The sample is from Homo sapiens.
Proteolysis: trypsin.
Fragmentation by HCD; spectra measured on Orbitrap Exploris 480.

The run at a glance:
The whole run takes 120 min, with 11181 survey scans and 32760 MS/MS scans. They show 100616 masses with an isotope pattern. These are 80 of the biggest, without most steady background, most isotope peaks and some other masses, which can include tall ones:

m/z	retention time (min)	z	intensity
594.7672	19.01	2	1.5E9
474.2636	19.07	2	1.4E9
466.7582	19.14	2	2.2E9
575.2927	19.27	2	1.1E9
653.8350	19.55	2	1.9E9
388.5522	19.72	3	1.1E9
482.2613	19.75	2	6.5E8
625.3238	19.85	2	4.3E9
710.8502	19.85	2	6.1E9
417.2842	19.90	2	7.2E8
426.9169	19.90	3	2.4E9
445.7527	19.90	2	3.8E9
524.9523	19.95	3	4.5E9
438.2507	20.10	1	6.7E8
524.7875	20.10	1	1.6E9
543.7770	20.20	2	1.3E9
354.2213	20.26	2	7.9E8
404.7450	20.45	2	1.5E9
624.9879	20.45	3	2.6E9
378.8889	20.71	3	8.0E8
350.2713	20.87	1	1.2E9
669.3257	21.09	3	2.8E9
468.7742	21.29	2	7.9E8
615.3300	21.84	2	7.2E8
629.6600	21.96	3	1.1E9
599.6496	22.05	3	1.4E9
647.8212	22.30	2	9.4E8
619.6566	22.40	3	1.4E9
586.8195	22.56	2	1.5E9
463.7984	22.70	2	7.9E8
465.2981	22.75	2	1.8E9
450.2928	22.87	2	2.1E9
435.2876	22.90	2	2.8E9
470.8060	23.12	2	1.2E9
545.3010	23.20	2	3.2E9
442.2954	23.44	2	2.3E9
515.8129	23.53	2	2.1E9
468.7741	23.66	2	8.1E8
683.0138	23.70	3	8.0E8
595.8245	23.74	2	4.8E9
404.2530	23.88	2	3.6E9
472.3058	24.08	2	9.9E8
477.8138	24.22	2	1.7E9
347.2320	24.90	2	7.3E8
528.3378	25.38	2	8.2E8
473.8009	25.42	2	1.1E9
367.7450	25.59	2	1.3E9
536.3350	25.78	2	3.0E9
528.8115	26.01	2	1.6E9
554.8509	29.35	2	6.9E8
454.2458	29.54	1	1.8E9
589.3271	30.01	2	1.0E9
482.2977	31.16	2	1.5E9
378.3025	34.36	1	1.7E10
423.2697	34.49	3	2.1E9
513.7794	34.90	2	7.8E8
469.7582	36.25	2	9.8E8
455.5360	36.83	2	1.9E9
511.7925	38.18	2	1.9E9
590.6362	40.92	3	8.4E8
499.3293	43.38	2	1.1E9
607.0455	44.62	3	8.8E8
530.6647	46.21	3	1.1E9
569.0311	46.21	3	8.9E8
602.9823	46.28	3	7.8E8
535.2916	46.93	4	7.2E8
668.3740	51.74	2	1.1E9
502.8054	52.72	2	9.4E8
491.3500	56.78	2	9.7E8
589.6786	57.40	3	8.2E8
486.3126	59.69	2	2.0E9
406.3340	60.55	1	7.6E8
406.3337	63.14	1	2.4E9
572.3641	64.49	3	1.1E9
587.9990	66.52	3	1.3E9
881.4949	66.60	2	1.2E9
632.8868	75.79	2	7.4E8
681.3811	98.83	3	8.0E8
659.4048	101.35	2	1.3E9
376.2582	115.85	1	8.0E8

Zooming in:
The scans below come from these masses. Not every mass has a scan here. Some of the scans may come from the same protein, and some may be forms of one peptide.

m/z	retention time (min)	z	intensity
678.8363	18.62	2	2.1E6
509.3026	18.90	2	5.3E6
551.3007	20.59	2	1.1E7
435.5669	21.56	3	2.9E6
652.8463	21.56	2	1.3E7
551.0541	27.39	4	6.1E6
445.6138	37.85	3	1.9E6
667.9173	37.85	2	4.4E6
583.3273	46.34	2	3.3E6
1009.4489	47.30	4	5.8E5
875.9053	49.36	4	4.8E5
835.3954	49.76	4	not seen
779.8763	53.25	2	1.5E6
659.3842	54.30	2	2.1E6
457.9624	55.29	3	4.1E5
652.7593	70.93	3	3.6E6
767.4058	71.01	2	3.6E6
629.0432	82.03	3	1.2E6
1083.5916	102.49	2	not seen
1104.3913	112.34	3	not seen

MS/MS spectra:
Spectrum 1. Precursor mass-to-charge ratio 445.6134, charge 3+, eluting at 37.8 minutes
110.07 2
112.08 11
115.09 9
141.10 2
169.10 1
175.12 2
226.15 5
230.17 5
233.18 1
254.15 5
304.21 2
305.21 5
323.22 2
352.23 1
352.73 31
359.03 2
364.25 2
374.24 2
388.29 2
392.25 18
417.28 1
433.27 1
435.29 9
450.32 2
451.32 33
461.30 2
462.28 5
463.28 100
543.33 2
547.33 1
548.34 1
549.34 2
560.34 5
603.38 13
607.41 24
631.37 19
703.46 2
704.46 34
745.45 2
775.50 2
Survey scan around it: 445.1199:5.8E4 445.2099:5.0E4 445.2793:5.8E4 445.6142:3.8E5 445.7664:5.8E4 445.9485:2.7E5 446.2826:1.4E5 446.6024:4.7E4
Ion assignments: y1 at 451.32, y3 at 607.41, y3^2+ at 304.21, y4 at 704.46, y4^2+ at 352.73, y5 at 775.50, b3 at 560.34, b4 at 631.37, a4 at 603.38, internal-AP-CO at 141.10, internal-AP at 169.10, internal-PVG at 254.15, intact tag at 305.21
Proposed peptides:
* (+304.21)-APSAPVGK(+304.21), probability 90%
Source protein: Prostacyclin receptor (PTGIR, P43119)

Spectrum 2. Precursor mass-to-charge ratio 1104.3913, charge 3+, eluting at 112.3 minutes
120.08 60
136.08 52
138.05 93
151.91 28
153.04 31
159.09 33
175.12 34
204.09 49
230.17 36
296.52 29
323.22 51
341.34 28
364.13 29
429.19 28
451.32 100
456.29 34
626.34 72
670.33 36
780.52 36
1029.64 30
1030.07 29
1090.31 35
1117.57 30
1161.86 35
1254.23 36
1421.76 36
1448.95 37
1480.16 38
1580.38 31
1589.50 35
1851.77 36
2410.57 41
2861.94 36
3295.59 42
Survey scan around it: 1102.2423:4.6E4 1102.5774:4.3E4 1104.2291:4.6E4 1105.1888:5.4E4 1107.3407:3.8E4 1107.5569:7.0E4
Ion assignments: nothing assigned
Proposed peptides: not identified

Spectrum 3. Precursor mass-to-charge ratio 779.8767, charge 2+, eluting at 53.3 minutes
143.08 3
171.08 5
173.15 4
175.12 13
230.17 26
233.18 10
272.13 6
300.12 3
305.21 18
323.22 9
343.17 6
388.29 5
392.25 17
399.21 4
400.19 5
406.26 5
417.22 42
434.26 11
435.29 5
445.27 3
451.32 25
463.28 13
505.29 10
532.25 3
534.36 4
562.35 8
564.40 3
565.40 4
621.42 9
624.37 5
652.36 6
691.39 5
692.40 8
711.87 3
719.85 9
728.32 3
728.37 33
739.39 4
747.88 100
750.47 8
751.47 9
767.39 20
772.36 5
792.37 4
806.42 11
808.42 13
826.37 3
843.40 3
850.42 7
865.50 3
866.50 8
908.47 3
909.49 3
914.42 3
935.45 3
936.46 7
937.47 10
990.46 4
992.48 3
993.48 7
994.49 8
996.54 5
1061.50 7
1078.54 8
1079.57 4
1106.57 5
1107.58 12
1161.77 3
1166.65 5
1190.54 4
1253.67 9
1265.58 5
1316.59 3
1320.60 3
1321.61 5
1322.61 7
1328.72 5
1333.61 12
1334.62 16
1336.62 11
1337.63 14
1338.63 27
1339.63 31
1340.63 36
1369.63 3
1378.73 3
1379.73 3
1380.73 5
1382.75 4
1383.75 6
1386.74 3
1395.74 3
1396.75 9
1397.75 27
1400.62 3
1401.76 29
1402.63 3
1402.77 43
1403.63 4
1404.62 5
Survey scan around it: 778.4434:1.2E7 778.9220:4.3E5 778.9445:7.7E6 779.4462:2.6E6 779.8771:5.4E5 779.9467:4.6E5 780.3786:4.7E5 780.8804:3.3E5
Ion assignments: y1 at 175.12, y3 at 417.22, y4 at 532.25, y6 at 792.37, b1 at 434.26, b2 at 505.29, b3 at 652.36, b4 at 767.39, b5 at 914.42, y2-NH3 at 272.13, y3-H2O at 399.21, y3-NH3 at 400.19, y6-CH4SO at 728.37, y7-CH4SO at 843.40, y8-CH4SO at 990.46, y9-CH4SO at 1061.50, b5-CH4SO at 850.42, b7-CH4SO at 1078.54, a1 at 406.26, a3 at 624.37, a4 at 739.39, precursor-CH4SO^2+ at 747.88, intact tag at 305.21
Proposed peptides:
* (+304.21)-EAFN(+0.98)M(+15.99)IDQNR, probability 90%
Source protein: Myosin regulatory light polypeptide 9 (MYL9, P24844) (or a close relative)

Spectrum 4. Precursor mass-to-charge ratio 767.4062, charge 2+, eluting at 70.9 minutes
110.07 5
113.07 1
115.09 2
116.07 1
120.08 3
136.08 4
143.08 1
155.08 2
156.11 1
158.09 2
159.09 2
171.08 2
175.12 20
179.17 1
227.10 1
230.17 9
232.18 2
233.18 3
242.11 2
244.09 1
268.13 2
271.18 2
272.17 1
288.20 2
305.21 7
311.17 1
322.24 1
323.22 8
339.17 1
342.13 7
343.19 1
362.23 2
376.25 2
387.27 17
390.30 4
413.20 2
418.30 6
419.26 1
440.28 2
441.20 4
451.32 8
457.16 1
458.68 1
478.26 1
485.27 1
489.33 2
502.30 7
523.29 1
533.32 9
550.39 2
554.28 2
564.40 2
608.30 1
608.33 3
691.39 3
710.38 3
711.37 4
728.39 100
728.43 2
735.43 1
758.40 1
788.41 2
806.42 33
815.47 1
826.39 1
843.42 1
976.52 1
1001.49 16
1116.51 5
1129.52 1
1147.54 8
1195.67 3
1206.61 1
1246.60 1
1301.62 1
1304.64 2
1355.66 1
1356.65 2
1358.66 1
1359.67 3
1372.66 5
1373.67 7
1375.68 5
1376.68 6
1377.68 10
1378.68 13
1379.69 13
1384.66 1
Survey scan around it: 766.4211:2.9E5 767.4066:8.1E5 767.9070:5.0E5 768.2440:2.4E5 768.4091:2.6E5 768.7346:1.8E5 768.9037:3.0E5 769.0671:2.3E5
Ion assignments: y1 at 175.12, y2 at 288.20, y3 at 387.27, y4 at 502.30, y6 at 728.39, y7 at 843.42, y9 at 1001.49, y10 at 1116.51, b1 at 418.30, b2 at 533.32, b4 at 691.39, b5 at 806.42, b8 at 1147.54, b9 at 1246.60, y1-NH3 at 158.09, y2-NH3 at 271.18, y4-NH3 at 485.27, y6-H2O at 710.38, y6-NH3 at 711.37, y7-NH3 at 826.39, b5-H2O at 788.41, b8-H2O at 1129.52, a1 at 390.30, precursor-H2O^2+ at 758.40, internal-PE at 227.10, internal-DPE at 342.13, internal-PEDV at 441.20, internal-DPED at 457.16, internal-PEDVI at 554.28, intact tag at 305.21
Proposed peptides:
* (+304.21)-LN(+0.98)GTDPEDVIR, probability 99%
Source protein: Myosin regulatory light polypeptide 9 (MYL9, P24844) (or a close relative)

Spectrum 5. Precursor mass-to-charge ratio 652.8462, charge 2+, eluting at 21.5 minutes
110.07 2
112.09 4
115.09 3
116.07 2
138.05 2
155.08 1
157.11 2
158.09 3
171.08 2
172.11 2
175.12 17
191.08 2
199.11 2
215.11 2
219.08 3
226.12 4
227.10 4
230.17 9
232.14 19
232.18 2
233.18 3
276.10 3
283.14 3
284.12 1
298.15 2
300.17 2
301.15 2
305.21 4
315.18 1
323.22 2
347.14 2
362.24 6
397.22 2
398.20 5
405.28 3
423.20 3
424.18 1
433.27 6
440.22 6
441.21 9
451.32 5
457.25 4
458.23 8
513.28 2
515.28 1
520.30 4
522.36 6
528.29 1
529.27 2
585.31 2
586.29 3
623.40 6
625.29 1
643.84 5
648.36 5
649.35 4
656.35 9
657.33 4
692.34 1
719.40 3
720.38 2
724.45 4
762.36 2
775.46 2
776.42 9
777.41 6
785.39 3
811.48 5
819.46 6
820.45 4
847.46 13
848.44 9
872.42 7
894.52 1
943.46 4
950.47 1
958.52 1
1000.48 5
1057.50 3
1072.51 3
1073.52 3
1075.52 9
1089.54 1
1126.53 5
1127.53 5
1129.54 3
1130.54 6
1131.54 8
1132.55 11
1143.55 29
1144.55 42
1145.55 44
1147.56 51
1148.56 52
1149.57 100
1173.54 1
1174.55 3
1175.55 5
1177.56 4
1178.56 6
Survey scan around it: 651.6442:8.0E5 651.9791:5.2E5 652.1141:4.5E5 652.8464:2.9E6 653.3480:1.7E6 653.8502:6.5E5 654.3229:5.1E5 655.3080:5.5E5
Ion assignments: y1 at 175.12, y2 at 232.14, y4 at 458.23, y5 at 529.27, y6 at 586.29, y9 at 872.42, b1 at 433.27, b4 at 719.40, b5 at 776.42, b6 at 847.46, y1-H2O at 157.11, y1-NH3 at 158.09, y2-NH3 at 215.11, y4-H2O at 440.22, y4-NH3 at 441.21, a1 at 405.28, a6 at 819.46, precursor-H2O^2+ at 643.84, immonium R-NH3 at 112.09, intact tag at 305.21
Proposed peptides:
* (+304.21)-QQTGGAPEGR, probability 99%
Source protein: NTPase KAP family P-loop domain-containing protein 1 (NKPD1, Q17RQ9)

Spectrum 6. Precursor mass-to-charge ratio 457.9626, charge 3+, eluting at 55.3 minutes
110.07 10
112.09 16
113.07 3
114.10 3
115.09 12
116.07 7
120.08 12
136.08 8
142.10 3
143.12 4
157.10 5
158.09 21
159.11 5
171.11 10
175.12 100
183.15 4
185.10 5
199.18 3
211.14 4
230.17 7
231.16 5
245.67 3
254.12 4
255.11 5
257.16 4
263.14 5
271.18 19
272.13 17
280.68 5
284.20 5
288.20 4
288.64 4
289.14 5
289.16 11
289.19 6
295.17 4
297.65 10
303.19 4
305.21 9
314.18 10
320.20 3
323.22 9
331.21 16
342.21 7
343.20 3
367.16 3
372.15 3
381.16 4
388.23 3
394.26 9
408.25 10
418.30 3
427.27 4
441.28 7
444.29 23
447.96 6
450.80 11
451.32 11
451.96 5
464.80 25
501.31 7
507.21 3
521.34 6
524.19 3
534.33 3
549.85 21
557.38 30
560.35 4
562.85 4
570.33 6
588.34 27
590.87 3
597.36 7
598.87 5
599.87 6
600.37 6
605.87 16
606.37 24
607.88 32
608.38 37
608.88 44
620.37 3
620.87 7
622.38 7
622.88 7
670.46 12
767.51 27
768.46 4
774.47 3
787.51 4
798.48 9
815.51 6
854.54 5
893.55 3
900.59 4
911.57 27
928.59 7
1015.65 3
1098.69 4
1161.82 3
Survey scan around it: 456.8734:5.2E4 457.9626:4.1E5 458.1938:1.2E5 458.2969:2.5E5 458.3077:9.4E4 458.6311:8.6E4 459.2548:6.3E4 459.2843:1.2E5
Ion assignments: y1 at 175.12, y3 at 331.21, y4 at 444.29, y5 at 557.38, y6 at 670.46, y7 at 767.51, y8 at 854.54, y9 at 911.57, b1^2+ at 231.16, b3^2+ at 303.19, b5 at 815.51, b5^2+ at 408.25, b6 at 928.59, b6^2+ at 464.80, b7^2+ at 521.34, b8 at 1098.69, b8^2+ at 549.85, y1-NH3 at 158.09, y2-NH3 at 257.16, y3-NH3 at 314.18, y4-NH3 at 427.27, y9-H2O at 893.55, b2-NH3 at 501.31, b3-NH3 at 588.34, b4-NH3^2+ at 343.20, b5-NH3 at 798.48, b9-NH3^2+ at 590.87, a5 at 787.51, a6 at 900.59, precursor-H2O^3+ at 451.96, internal-IG-CO at 143.12, internal-GV at 157.10, internal-IG at 171.11, internal-PL-CO at 183.15, internal-PL at 211.14, internal-LIG at 284.20, immonium R-NH3 at 112.09, intact tag at 305.21
Proposed peptides:
* (+304.21)-RGSPLLIGVR, probability 99%
Source protein: Glutamine--fructose-6-phosphate aminotransferase [isomerizing] 1 (GFPT1, Q06210) (or a close relative)

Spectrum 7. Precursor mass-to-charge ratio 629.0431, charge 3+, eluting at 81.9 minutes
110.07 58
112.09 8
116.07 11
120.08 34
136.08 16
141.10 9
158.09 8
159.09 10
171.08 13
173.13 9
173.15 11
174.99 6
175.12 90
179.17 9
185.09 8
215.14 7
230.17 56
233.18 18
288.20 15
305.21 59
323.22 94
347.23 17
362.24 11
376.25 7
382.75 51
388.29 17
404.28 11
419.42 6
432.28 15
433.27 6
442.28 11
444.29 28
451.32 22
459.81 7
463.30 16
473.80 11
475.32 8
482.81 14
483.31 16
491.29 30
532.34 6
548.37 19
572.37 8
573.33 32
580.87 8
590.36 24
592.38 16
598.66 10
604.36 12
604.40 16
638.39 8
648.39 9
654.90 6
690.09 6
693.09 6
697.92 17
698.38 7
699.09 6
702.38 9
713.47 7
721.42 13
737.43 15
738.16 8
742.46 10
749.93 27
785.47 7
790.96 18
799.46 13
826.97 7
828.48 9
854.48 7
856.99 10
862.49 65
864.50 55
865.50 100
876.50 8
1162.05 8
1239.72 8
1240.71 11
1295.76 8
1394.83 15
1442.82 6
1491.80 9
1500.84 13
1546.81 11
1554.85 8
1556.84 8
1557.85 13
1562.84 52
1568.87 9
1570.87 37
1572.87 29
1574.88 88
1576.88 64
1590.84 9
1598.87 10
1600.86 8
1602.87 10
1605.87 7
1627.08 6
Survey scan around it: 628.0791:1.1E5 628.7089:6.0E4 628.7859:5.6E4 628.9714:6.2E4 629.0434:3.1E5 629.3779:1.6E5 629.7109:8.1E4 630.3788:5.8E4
Ion assignments: y1 at 175.12, y2 at 288.20, y4 at 444.29, y5 at 573.33, y8 at 1295.76, y8^2+ at 648.39, y9 at 1394.83, y9^2+ at 697.92, b1 at 491.29, b2 at 590.36, b3 at 737.43, b6^2+ at 721.42, b7^2+ at 749.93, b8^2+ at 799.46, y1-NH3 at 158.09, y6-H2O at 698.38, b8-NH3^2+ at 790.96, a1 at 463.30, immonium R-NH3 at 112.09, immonium F at 120.08, immonium W at 159.09, intact tag at 305.21
Proposed peptides:
* (+304.21)-WVFK(+304.21)E(+14.02)EGVLR, probability 80%
Source protein: Dolichyl-diphosphooligosaccharide--protein glycosyltransferase 48 kDa subunit (DDOST, P39656), if the peptide is right

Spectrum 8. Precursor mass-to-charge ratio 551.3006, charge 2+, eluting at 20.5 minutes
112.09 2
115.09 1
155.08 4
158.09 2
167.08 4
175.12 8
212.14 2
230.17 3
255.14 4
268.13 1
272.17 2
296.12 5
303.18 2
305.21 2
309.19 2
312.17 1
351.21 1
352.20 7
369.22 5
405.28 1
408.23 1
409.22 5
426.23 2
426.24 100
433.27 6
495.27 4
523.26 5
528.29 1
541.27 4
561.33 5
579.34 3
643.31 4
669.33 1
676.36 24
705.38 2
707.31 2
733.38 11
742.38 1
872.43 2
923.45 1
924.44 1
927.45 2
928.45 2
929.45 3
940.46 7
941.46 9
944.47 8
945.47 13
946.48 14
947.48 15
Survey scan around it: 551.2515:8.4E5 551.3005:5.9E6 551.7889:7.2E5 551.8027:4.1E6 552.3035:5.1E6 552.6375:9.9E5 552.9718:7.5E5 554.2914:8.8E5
Ion assignments: y1 at 175.12, y2 at 272.17, y3 at 369.22, y4 at 426.24, y5 at 541.27, y6 at 669.33, b1 at 433.27, b2 at 561.33, b3 at 676.36, b4 at 733.38, y1-NH3 at 158.09, y2-NH3 at 255.14, y3-H2O at 351.21, y3-NH3 at 352.20, y4-H2O at 408.23, y4-NH3 at 409.22, a1 at 405.28, a4 at 705.38, internal-GP at 155.08, immonium R-NH3 at 112.09, intact tag at 305.21
Proposed peptides:
* (+304.21)-QQN(+0.98)GPPR, probability 99%
Source protein: PDZ and LIM domain protein 5 (PDLIM5, Q96HC4)

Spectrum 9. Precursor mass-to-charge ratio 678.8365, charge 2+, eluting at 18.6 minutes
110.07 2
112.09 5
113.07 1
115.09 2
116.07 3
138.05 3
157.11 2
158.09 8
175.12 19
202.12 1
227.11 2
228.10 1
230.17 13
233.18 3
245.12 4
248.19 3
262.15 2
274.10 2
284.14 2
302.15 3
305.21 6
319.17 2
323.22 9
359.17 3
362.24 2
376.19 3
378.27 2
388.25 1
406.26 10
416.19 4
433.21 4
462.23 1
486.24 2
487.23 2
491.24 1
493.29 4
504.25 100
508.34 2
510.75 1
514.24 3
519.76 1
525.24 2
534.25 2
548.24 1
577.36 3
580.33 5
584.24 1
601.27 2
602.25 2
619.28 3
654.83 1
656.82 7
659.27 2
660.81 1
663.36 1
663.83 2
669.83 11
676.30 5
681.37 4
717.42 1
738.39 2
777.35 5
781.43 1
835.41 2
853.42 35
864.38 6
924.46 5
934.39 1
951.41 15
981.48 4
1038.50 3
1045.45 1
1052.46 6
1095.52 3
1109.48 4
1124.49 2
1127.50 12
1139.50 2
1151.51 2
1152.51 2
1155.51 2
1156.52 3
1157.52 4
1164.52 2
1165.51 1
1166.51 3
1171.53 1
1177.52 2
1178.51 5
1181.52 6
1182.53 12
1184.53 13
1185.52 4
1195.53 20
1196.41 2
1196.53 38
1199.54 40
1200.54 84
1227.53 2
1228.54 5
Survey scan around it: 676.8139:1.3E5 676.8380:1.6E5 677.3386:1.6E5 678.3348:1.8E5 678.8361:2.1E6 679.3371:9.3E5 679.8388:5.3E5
Ion assignments: y1 at 175.12, y2 at 262.15, y3 at 319.17, y4 at 376.19, y5 at 433.21, y6 at 504.25, y7 at 619.28, y8 at 676.30, y9 at 777.35, y10 at 864.38, y11 at 951.41, b1 at 406.26, b2 at 493.29, b3 at 580.33, b4 at 681.37, b5 at 738.39, b6 at 853.42, b7 at 924.46, b8 at 981.48, b9 at 1038.50, b10 at 1095.52, y1-H2O at 157.11, y1-NH3 at 158.09, y2-NH3 at 245.12, y3-NH3 at 302.15, y4-NH3 at 359.17, y5-NH3 at 416.19, y6-H2O at 486.24, y6-NH3 at 487.23, y7-H2O at 601.27, y7-NH3 at 602.25, y8-NH3 at 659.27, y11-NH3 at 934.39, b4-H2O at 663.36, b6-H2O at 835.41, a1 at 378.27, precursor-H2O^2+ at 669.83, internal-TGD at 274.10, immonium R-NH3 at 112.09, intact tag at 305.21
Proposed peptides:
* (+304.21)-TSSTGDAGGGSR, probability 99%
Source protein: ADAMTS-like protein 1 (ADAMTSL1, Q8N6G6)

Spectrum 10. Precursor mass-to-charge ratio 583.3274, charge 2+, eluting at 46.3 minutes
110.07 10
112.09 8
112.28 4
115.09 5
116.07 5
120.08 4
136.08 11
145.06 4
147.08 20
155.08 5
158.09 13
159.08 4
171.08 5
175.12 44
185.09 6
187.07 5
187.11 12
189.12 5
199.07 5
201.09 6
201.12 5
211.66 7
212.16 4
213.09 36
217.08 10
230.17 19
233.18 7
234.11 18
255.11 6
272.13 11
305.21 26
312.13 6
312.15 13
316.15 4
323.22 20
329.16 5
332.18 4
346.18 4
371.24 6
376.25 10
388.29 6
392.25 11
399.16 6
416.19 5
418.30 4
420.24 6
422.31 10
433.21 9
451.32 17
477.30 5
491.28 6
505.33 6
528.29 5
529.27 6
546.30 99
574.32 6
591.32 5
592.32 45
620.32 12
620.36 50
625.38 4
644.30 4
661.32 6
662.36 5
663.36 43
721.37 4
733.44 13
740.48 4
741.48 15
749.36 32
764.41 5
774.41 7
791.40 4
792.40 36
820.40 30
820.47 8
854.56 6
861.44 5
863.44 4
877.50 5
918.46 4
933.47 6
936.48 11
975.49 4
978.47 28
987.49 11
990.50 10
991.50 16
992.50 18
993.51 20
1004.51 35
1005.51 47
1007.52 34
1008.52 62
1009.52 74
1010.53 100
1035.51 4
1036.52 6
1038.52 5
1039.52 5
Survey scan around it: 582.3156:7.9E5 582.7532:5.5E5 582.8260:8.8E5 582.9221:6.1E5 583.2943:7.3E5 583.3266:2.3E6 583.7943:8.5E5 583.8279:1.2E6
Ion assignments: y1 at 175.12, y3 at 346.18, y4 at 433.21, y5 at 546.30, y6 at 661.32, y7 at 774.41, b1 at 392.25, b2 at 505.33, b3 at 620.36, b4 at 733.44, b5 at 820.47, b6 at 877.50, y1-NH3 at 158.09, y2-NH3 at 272.13, y3-NH3 at 329.16, y4-NH3 at 416.19, y5-H2O at 528.29, y5-NH3 at 529.27, y6-NH3 at 644.30, precursor-H2O^2+ at 574.32, internal-DLS at 316.15, immonium R-NH3 at 112.09, intact tag at 305.21
Proposed peptides:
* (+304.21)-SLDLSGNR, probability 99%
Source protein: Podocan (PODN, Q7Z5L7)

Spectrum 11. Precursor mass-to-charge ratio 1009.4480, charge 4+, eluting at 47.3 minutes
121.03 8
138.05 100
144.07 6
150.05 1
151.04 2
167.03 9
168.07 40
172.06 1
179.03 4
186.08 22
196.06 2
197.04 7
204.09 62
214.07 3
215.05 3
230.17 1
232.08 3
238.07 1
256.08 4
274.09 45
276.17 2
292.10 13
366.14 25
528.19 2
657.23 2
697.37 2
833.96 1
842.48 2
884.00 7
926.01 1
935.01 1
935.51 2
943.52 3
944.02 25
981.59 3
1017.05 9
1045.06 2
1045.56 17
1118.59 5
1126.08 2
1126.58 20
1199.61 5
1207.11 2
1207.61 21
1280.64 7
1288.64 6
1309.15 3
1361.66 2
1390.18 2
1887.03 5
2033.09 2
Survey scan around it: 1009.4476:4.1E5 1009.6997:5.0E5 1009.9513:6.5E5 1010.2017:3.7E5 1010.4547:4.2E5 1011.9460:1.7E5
Ion assignments: nothing assigned
Proposed peptides: not identified

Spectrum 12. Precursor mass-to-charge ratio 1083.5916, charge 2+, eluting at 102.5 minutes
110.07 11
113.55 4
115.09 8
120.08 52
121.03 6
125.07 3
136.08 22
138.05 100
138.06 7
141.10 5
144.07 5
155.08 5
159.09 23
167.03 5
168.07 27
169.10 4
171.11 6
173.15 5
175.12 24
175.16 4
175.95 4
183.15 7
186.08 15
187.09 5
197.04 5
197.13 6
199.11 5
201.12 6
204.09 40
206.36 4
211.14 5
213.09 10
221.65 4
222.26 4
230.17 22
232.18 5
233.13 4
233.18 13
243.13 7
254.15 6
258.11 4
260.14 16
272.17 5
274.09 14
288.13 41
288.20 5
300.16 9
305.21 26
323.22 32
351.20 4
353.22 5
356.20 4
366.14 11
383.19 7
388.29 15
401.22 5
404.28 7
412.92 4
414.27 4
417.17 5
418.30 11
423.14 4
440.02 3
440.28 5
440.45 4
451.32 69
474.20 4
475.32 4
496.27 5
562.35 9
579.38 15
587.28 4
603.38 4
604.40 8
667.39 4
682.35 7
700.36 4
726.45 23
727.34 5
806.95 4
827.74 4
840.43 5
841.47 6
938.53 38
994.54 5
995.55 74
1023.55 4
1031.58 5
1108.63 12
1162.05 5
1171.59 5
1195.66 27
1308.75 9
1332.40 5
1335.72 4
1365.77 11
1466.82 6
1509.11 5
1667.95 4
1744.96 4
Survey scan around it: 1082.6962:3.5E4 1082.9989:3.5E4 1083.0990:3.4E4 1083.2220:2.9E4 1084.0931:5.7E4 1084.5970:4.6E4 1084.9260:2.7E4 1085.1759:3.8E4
Ion assignments: y1 at 451.32, y2 at 579.38, y3 at 726.45, y4 at 841.47, y5 at 938.53, y6 at 995.55, y7 at 1108.63, y8 at 1195.66, y9 at 1308.75, y10 at 1365.77, y11 at 1466.82, b2 at 288.13, b3 at 401.22, b5 at 587.28, b6 at 700.36, y2-NH3 at 562.35, b6-H2O at 682.35, b8-H2O at 840.43, a2 at 260.14, internal-IEG at 300.16, internal-IGPD at 383.19, internal-GPDF at 417.17, immonium F at 120.08, immonium W at 159.09, intact tag at 305.21
Proposed peptides:
* TWIEGLTGLSIGPDFQK(+304.21), probability 99%
Source protein: Calponin-2 (CNN2, Q99439)

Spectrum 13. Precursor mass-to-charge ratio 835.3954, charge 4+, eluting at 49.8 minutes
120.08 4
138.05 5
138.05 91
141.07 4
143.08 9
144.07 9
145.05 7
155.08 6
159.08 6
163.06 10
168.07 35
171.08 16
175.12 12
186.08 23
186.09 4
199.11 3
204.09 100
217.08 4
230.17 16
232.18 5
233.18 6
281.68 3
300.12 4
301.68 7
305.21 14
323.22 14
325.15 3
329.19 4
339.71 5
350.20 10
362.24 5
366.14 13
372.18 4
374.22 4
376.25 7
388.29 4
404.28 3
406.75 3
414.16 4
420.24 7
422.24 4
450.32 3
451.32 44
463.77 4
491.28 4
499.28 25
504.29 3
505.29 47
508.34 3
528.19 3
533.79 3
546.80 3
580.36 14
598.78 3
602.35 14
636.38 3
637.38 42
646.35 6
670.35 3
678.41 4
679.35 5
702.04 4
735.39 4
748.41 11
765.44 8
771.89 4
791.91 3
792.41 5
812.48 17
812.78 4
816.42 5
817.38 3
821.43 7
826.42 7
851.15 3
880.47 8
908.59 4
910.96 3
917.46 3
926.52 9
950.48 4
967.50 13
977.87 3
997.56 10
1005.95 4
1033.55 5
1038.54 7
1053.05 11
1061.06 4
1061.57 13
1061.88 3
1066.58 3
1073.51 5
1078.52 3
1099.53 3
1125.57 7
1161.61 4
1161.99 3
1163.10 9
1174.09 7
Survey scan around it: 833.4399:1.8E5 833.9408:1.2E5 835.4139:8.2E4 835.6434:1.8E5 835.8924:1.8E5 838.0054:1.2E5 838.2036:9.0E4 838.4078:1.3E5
Ion assignments: y1 at 451.32, y2 at 580.36, y3 at 637.38, y4 at 765.44, y5 at 880.47, y6 at 967.50, y7 at 1038.54, y8 at 1125.57, b1 at 376.25, b2 at 505.29, b3 at 602.35, b5 at 812.48, b6 at 926.52, b7 at 997.56, y2-H2O^2+ at 281.68, y4-NH3 at 748.41, y4-H2O^2+ at 374.22, y6-NH3 at 950.48, b8-H2O at 1066.58, HexNAc fragment at 138.05, HexNAc fragment at 144.07, HexNAc-2H2O at 168.07, HexNAc-H2O at 186.08, HexNAc at 204.09, HexHexNAc at 366.14, Hex2HexNAc at 528.19, Y0^2+ at 1061.57, Y1^2+ at 1163.10, internal-AS-H2O at 141.07, internal-AS at 159.08, internal-NA at 186.09, internal-PPLN at 422.24, intact tag at 305.21
Proposed peptides:
* (+304.21)-AEPPLN(+1216.42)ASASDQGEK(+304.21), probability 90%
Source protein: Hypoxia up-regulated protein 1 (HYOU1, Q9Y4L1)

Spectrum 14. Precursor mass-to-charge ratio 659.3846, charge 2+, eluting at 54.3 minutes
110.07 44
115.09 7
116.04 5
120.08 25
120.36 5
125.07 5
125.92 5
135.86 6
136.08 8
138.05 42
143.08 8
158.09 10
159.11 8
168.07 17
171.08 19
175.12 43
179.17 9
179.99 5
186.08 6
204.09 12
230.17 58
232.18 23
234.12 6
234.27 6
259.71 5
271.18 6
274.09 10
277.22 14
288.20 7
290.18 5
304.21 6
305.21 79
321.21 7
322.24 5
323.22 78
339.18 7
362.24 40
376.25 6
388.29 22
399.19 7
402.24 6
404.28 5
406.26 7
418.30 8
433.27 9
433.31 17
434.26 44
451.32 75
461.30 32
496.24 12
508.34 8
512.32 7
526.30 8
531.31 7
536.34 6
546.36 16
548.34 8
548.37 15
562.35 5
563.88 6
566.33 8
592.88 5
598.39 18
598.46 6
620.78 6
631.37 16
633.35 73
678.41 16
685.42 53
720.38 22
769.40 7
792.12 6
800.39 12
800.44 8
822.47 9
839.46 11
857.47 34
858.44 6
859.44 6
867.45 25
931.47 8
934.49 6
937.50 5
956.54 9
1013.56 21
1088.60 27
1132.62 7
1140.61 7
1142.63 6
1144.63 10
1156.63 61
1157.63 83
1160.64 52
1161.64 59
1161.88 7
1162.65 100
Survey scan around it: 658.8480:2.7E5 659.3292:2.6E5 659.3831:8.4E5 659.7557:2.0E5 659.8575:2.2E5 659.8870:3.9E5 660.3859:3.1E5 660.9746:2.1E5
Ion assignments: y1 at 451.32, y2 at 598.39, y3 at 685.42, y4 at 800.44, y5 at 857.47, y6 at 956.54, b1 at 362.24, b2 at 461.30, b4 at 633.35, b5 at 720.38, b6 at 867.45, y5-H2O at 839.46, a2 at 433.31, immonium F at 120.08, intact tag at 305.21
Proposed peptides:
* (+304.21)-GVGDSFK(+304.21), probability 99%
Source protein: Hypoxia up-regulated protein 1 (HYOU1, Q9Y4L1)

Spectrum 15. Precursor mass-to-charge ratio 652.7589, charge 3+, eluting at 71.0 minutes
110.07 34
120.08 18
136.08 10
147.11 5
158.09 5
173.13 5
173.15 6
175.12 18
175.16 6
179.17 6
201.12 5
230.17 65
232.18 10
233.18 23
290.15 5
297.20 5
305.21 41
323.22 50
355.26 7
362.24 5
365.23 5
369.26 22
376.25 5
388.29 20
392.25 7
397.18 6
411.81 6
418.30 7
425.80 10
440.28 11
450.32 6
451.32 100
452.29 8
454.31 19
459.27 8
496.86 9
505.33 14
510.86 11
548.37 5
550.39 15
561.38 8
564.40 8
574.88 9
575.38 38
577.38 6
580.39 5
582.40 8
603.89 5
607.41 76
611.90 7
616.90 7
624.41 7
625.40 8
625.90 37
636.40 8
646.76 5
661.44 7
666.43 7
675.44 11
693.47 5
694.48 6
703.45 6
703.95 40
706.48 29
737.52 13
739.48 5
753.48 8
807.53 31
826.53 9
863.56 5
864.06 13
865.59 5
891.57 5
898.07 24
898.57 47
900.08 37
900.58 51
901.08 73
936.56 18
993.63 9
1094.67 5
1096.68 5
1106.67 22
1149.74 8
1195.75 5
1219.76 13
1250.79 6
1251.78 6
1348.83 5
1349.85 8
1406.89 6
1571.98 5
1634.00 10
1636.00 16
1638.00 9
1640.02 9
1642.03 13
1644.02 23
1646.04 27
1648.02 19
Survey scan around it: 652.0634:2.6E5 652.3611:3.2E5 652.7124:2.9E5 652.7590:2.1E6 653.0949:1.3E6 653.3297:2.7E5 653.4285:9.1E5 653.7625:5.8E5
Ion assignments: y1 at 451.32, y2 at 550.39, y3 at 607.41, y4 at 706.48, y5 at 807.53, y6 at 936.56, y8 at 1106.67, y9 at 1219.76, b1 at 737.52, b1^2+ at 369.26, b2^2+ at 425.80, b3^2+ at 454.31, b4^2+ at 510.86, b5 at 1149.74, b5^2+ at 575.38, b6 at 1250.79, b6^2+ at 625.90, b7 at 1349.85, b7^2+ at 675.44, b8 at 1406.89, b8^2+ at 703.95, b9^2+ at 753.48, b6-H2O^2+ at 616.90, b7-H2O^2+ at 666.43, precursor-H2O^3+ at 646.76, intact tag at 305.21
Proposed peptides:
* (+304.21)-K(+304.21)IGLETVGVK(+304.21), probability 99%
Source protein: Thioredoxin reductase 1, cytoplasmic (TXNRD1, Q16881)

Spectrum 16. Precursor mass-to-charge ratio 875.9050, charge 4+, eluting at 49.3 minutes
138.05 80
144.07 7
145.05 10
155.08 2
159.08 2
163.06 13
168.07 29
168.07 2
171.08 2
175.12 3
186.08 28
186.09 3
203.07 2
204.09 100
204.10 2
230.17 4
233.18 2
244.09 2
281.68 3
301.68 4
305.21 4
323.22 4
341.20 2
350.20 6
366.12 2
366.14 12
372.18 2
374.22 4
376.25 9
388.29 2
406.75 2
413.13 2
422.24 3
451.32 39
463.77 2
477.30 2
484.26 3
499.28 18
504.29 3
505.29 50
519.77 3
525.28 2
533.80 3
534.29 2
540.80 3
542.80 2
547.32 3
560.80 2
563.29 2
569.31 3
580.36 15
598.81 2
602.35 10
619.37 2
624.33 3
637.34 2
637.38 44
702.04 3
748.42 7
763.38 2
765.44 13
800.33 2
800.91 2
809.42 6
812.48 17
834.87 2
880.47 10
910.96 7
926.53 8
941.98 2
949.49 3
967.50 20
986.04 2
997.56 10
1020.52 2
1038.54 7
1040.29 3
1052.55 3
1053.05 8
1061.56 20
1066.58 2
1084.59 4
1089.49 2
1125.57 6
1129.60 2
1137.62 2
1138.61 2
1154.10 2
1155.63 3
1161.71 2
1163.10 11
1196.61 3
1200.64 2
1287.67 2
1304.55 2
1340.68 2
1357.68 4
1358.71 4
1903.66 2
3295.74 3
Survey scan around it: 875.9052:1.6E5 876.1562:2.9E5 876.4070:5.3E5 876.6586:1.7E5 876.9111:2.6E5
Ion assignments: y1 at 451.32, y2 at 580.36, y3 at 637.38, y4 at 765.44, y5 at 880.47, y6 at 967.50, y6^2+ at 484.26, y7 at 1038.54, y7^2+ at 519.77, y8 at 1125.57, y8^2+ at 563.29, y9 at 1196.61, y9^2+ at 598.81, y13^2+ at 809.42, b1 at 376.25, b2 at 505.29, b3 at 602.35, b5 at 812.48, b6 at 926.53, b7 at 997.56, b8 at 1084.59, b9 at 1155.63, b11 at 1357.68, y2-H2O^2+ at 281.68, y3-H2O at 619.37, y4-NH3 at 748.42, y4-H2O^2+ at 374.22, y6-H2O at 949.49, y7-H2O at 1020.52, y13-NH3^2+ at 800.91, b8-H2O at 1066.58, b9-H2O at 1137.62, b9-NH3 at 1138.61, a2 at 477.30, HexNAc fragment at 138.05, HexNAc fragment at 144.07, HexNAc-2H2O at 168.07, HexNAc-H2O at 186.08, HexNAc at 204.09, HexHexNAc at 366.14, Y0^2+ at 1061.56, Y1^2+ at 1163.10, internal-AS at 159.08, internal-NA at 186.09, internal-SD at 203.07, internal-DQ at 244.09, internal-PPLN at 422.24, intact tag at 305.21
Proposed peptides:
* (+304.21)-AEPPLN(+1378.48)ASASDQGEK(+304.21), probability 90%
Source protein: Hypoxia up-regulated protein 1 (HYOU1, Q9Y4L1)

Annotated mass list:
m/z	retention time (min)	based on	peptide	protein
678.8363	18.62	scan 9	(+304.21)-TSSTGDAGGGSR	ADAMTSL1
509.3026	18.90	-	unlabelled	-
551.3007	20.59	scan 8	(+304.21)-QQN(+0.98)GPPR	PDLIM5
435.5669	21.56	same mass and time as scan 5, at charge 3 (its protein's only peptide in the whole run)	(+304.21)-QQTGGAPEGR	NKPD1 (rests on one peptide)
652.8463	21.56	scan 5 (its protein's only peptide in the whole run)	(+304.21)-QQTGGAPEGR	NKPD1 (rests on one peptide)
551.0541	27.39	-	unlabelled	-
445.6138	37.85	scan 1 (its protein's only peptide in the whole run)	(+304.21)-APSAPVGK(+304.21)	PTGIR (rests on one peptide)
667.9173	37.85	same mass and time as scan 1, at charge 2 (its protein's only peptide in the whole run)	(+304.21)-APSAPVGK(+304.21)	PTGIR (rests on one peptide)
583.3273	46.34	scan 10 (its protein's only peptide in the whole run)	(+304.21)-SLDLSGNR	PODN (rests on one peptide)
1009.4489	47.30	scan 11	unlabelled	-
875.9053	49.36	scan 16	(+304.21)-AEPPLN(+1378.48)ASASDQGEK(+304.21)	HYOU1
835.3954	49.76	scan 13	(+304.21)-AEPPLN(+1216.42)ASASDQGEK(+304.21)	HYOU1
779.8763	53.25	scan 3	(+304.21)-EAFN(+0.98)M(+15.99)IDQNR	MYL9 (or a close relative)
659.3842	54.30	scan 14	(+304.21)-GVGDSFK(+304.21)	HYOU1
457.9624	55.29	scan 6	(+304.21)-RGSPLLIGVR	GFPT1 (or a close relative)
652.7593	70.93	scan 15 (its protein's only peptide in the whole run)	(+304.21)-K(+304.21)IGLETVGVK(+304.21)	TXNRD1 (rests on one peptide)
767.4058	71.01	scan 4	(+304.21)-LN(+0.98)GTDPEDVIR	MYL9 (or a close relative)
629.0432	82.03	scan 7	(+304.21)-WVFK(+304.21)E(+14.02)EGVLR (uncertain)	DDOST, if the peptide is right
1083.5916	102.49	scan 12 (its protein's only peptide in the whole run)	TWIEGLTGLSIGPDFQK(+304.21)	CNN2 (rests on one peptide)
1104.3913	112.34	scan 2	unlabelled	-

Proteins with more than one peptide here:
- Scans 3 and 4: 2 peptides of Myosin regulatory light polypeptide 9 (MYL9, P24844). These scans cover residues 36-45 and 94-104 of its 172 residues. Each could also come from a close relative.
- Scans 13, 14 and 16: 2 peptides of Hypoxia up-regulated protein 1 (HYOU1, Q9Y4L1). These scans cover residues 523-529 and 926-940 of its 999 residues.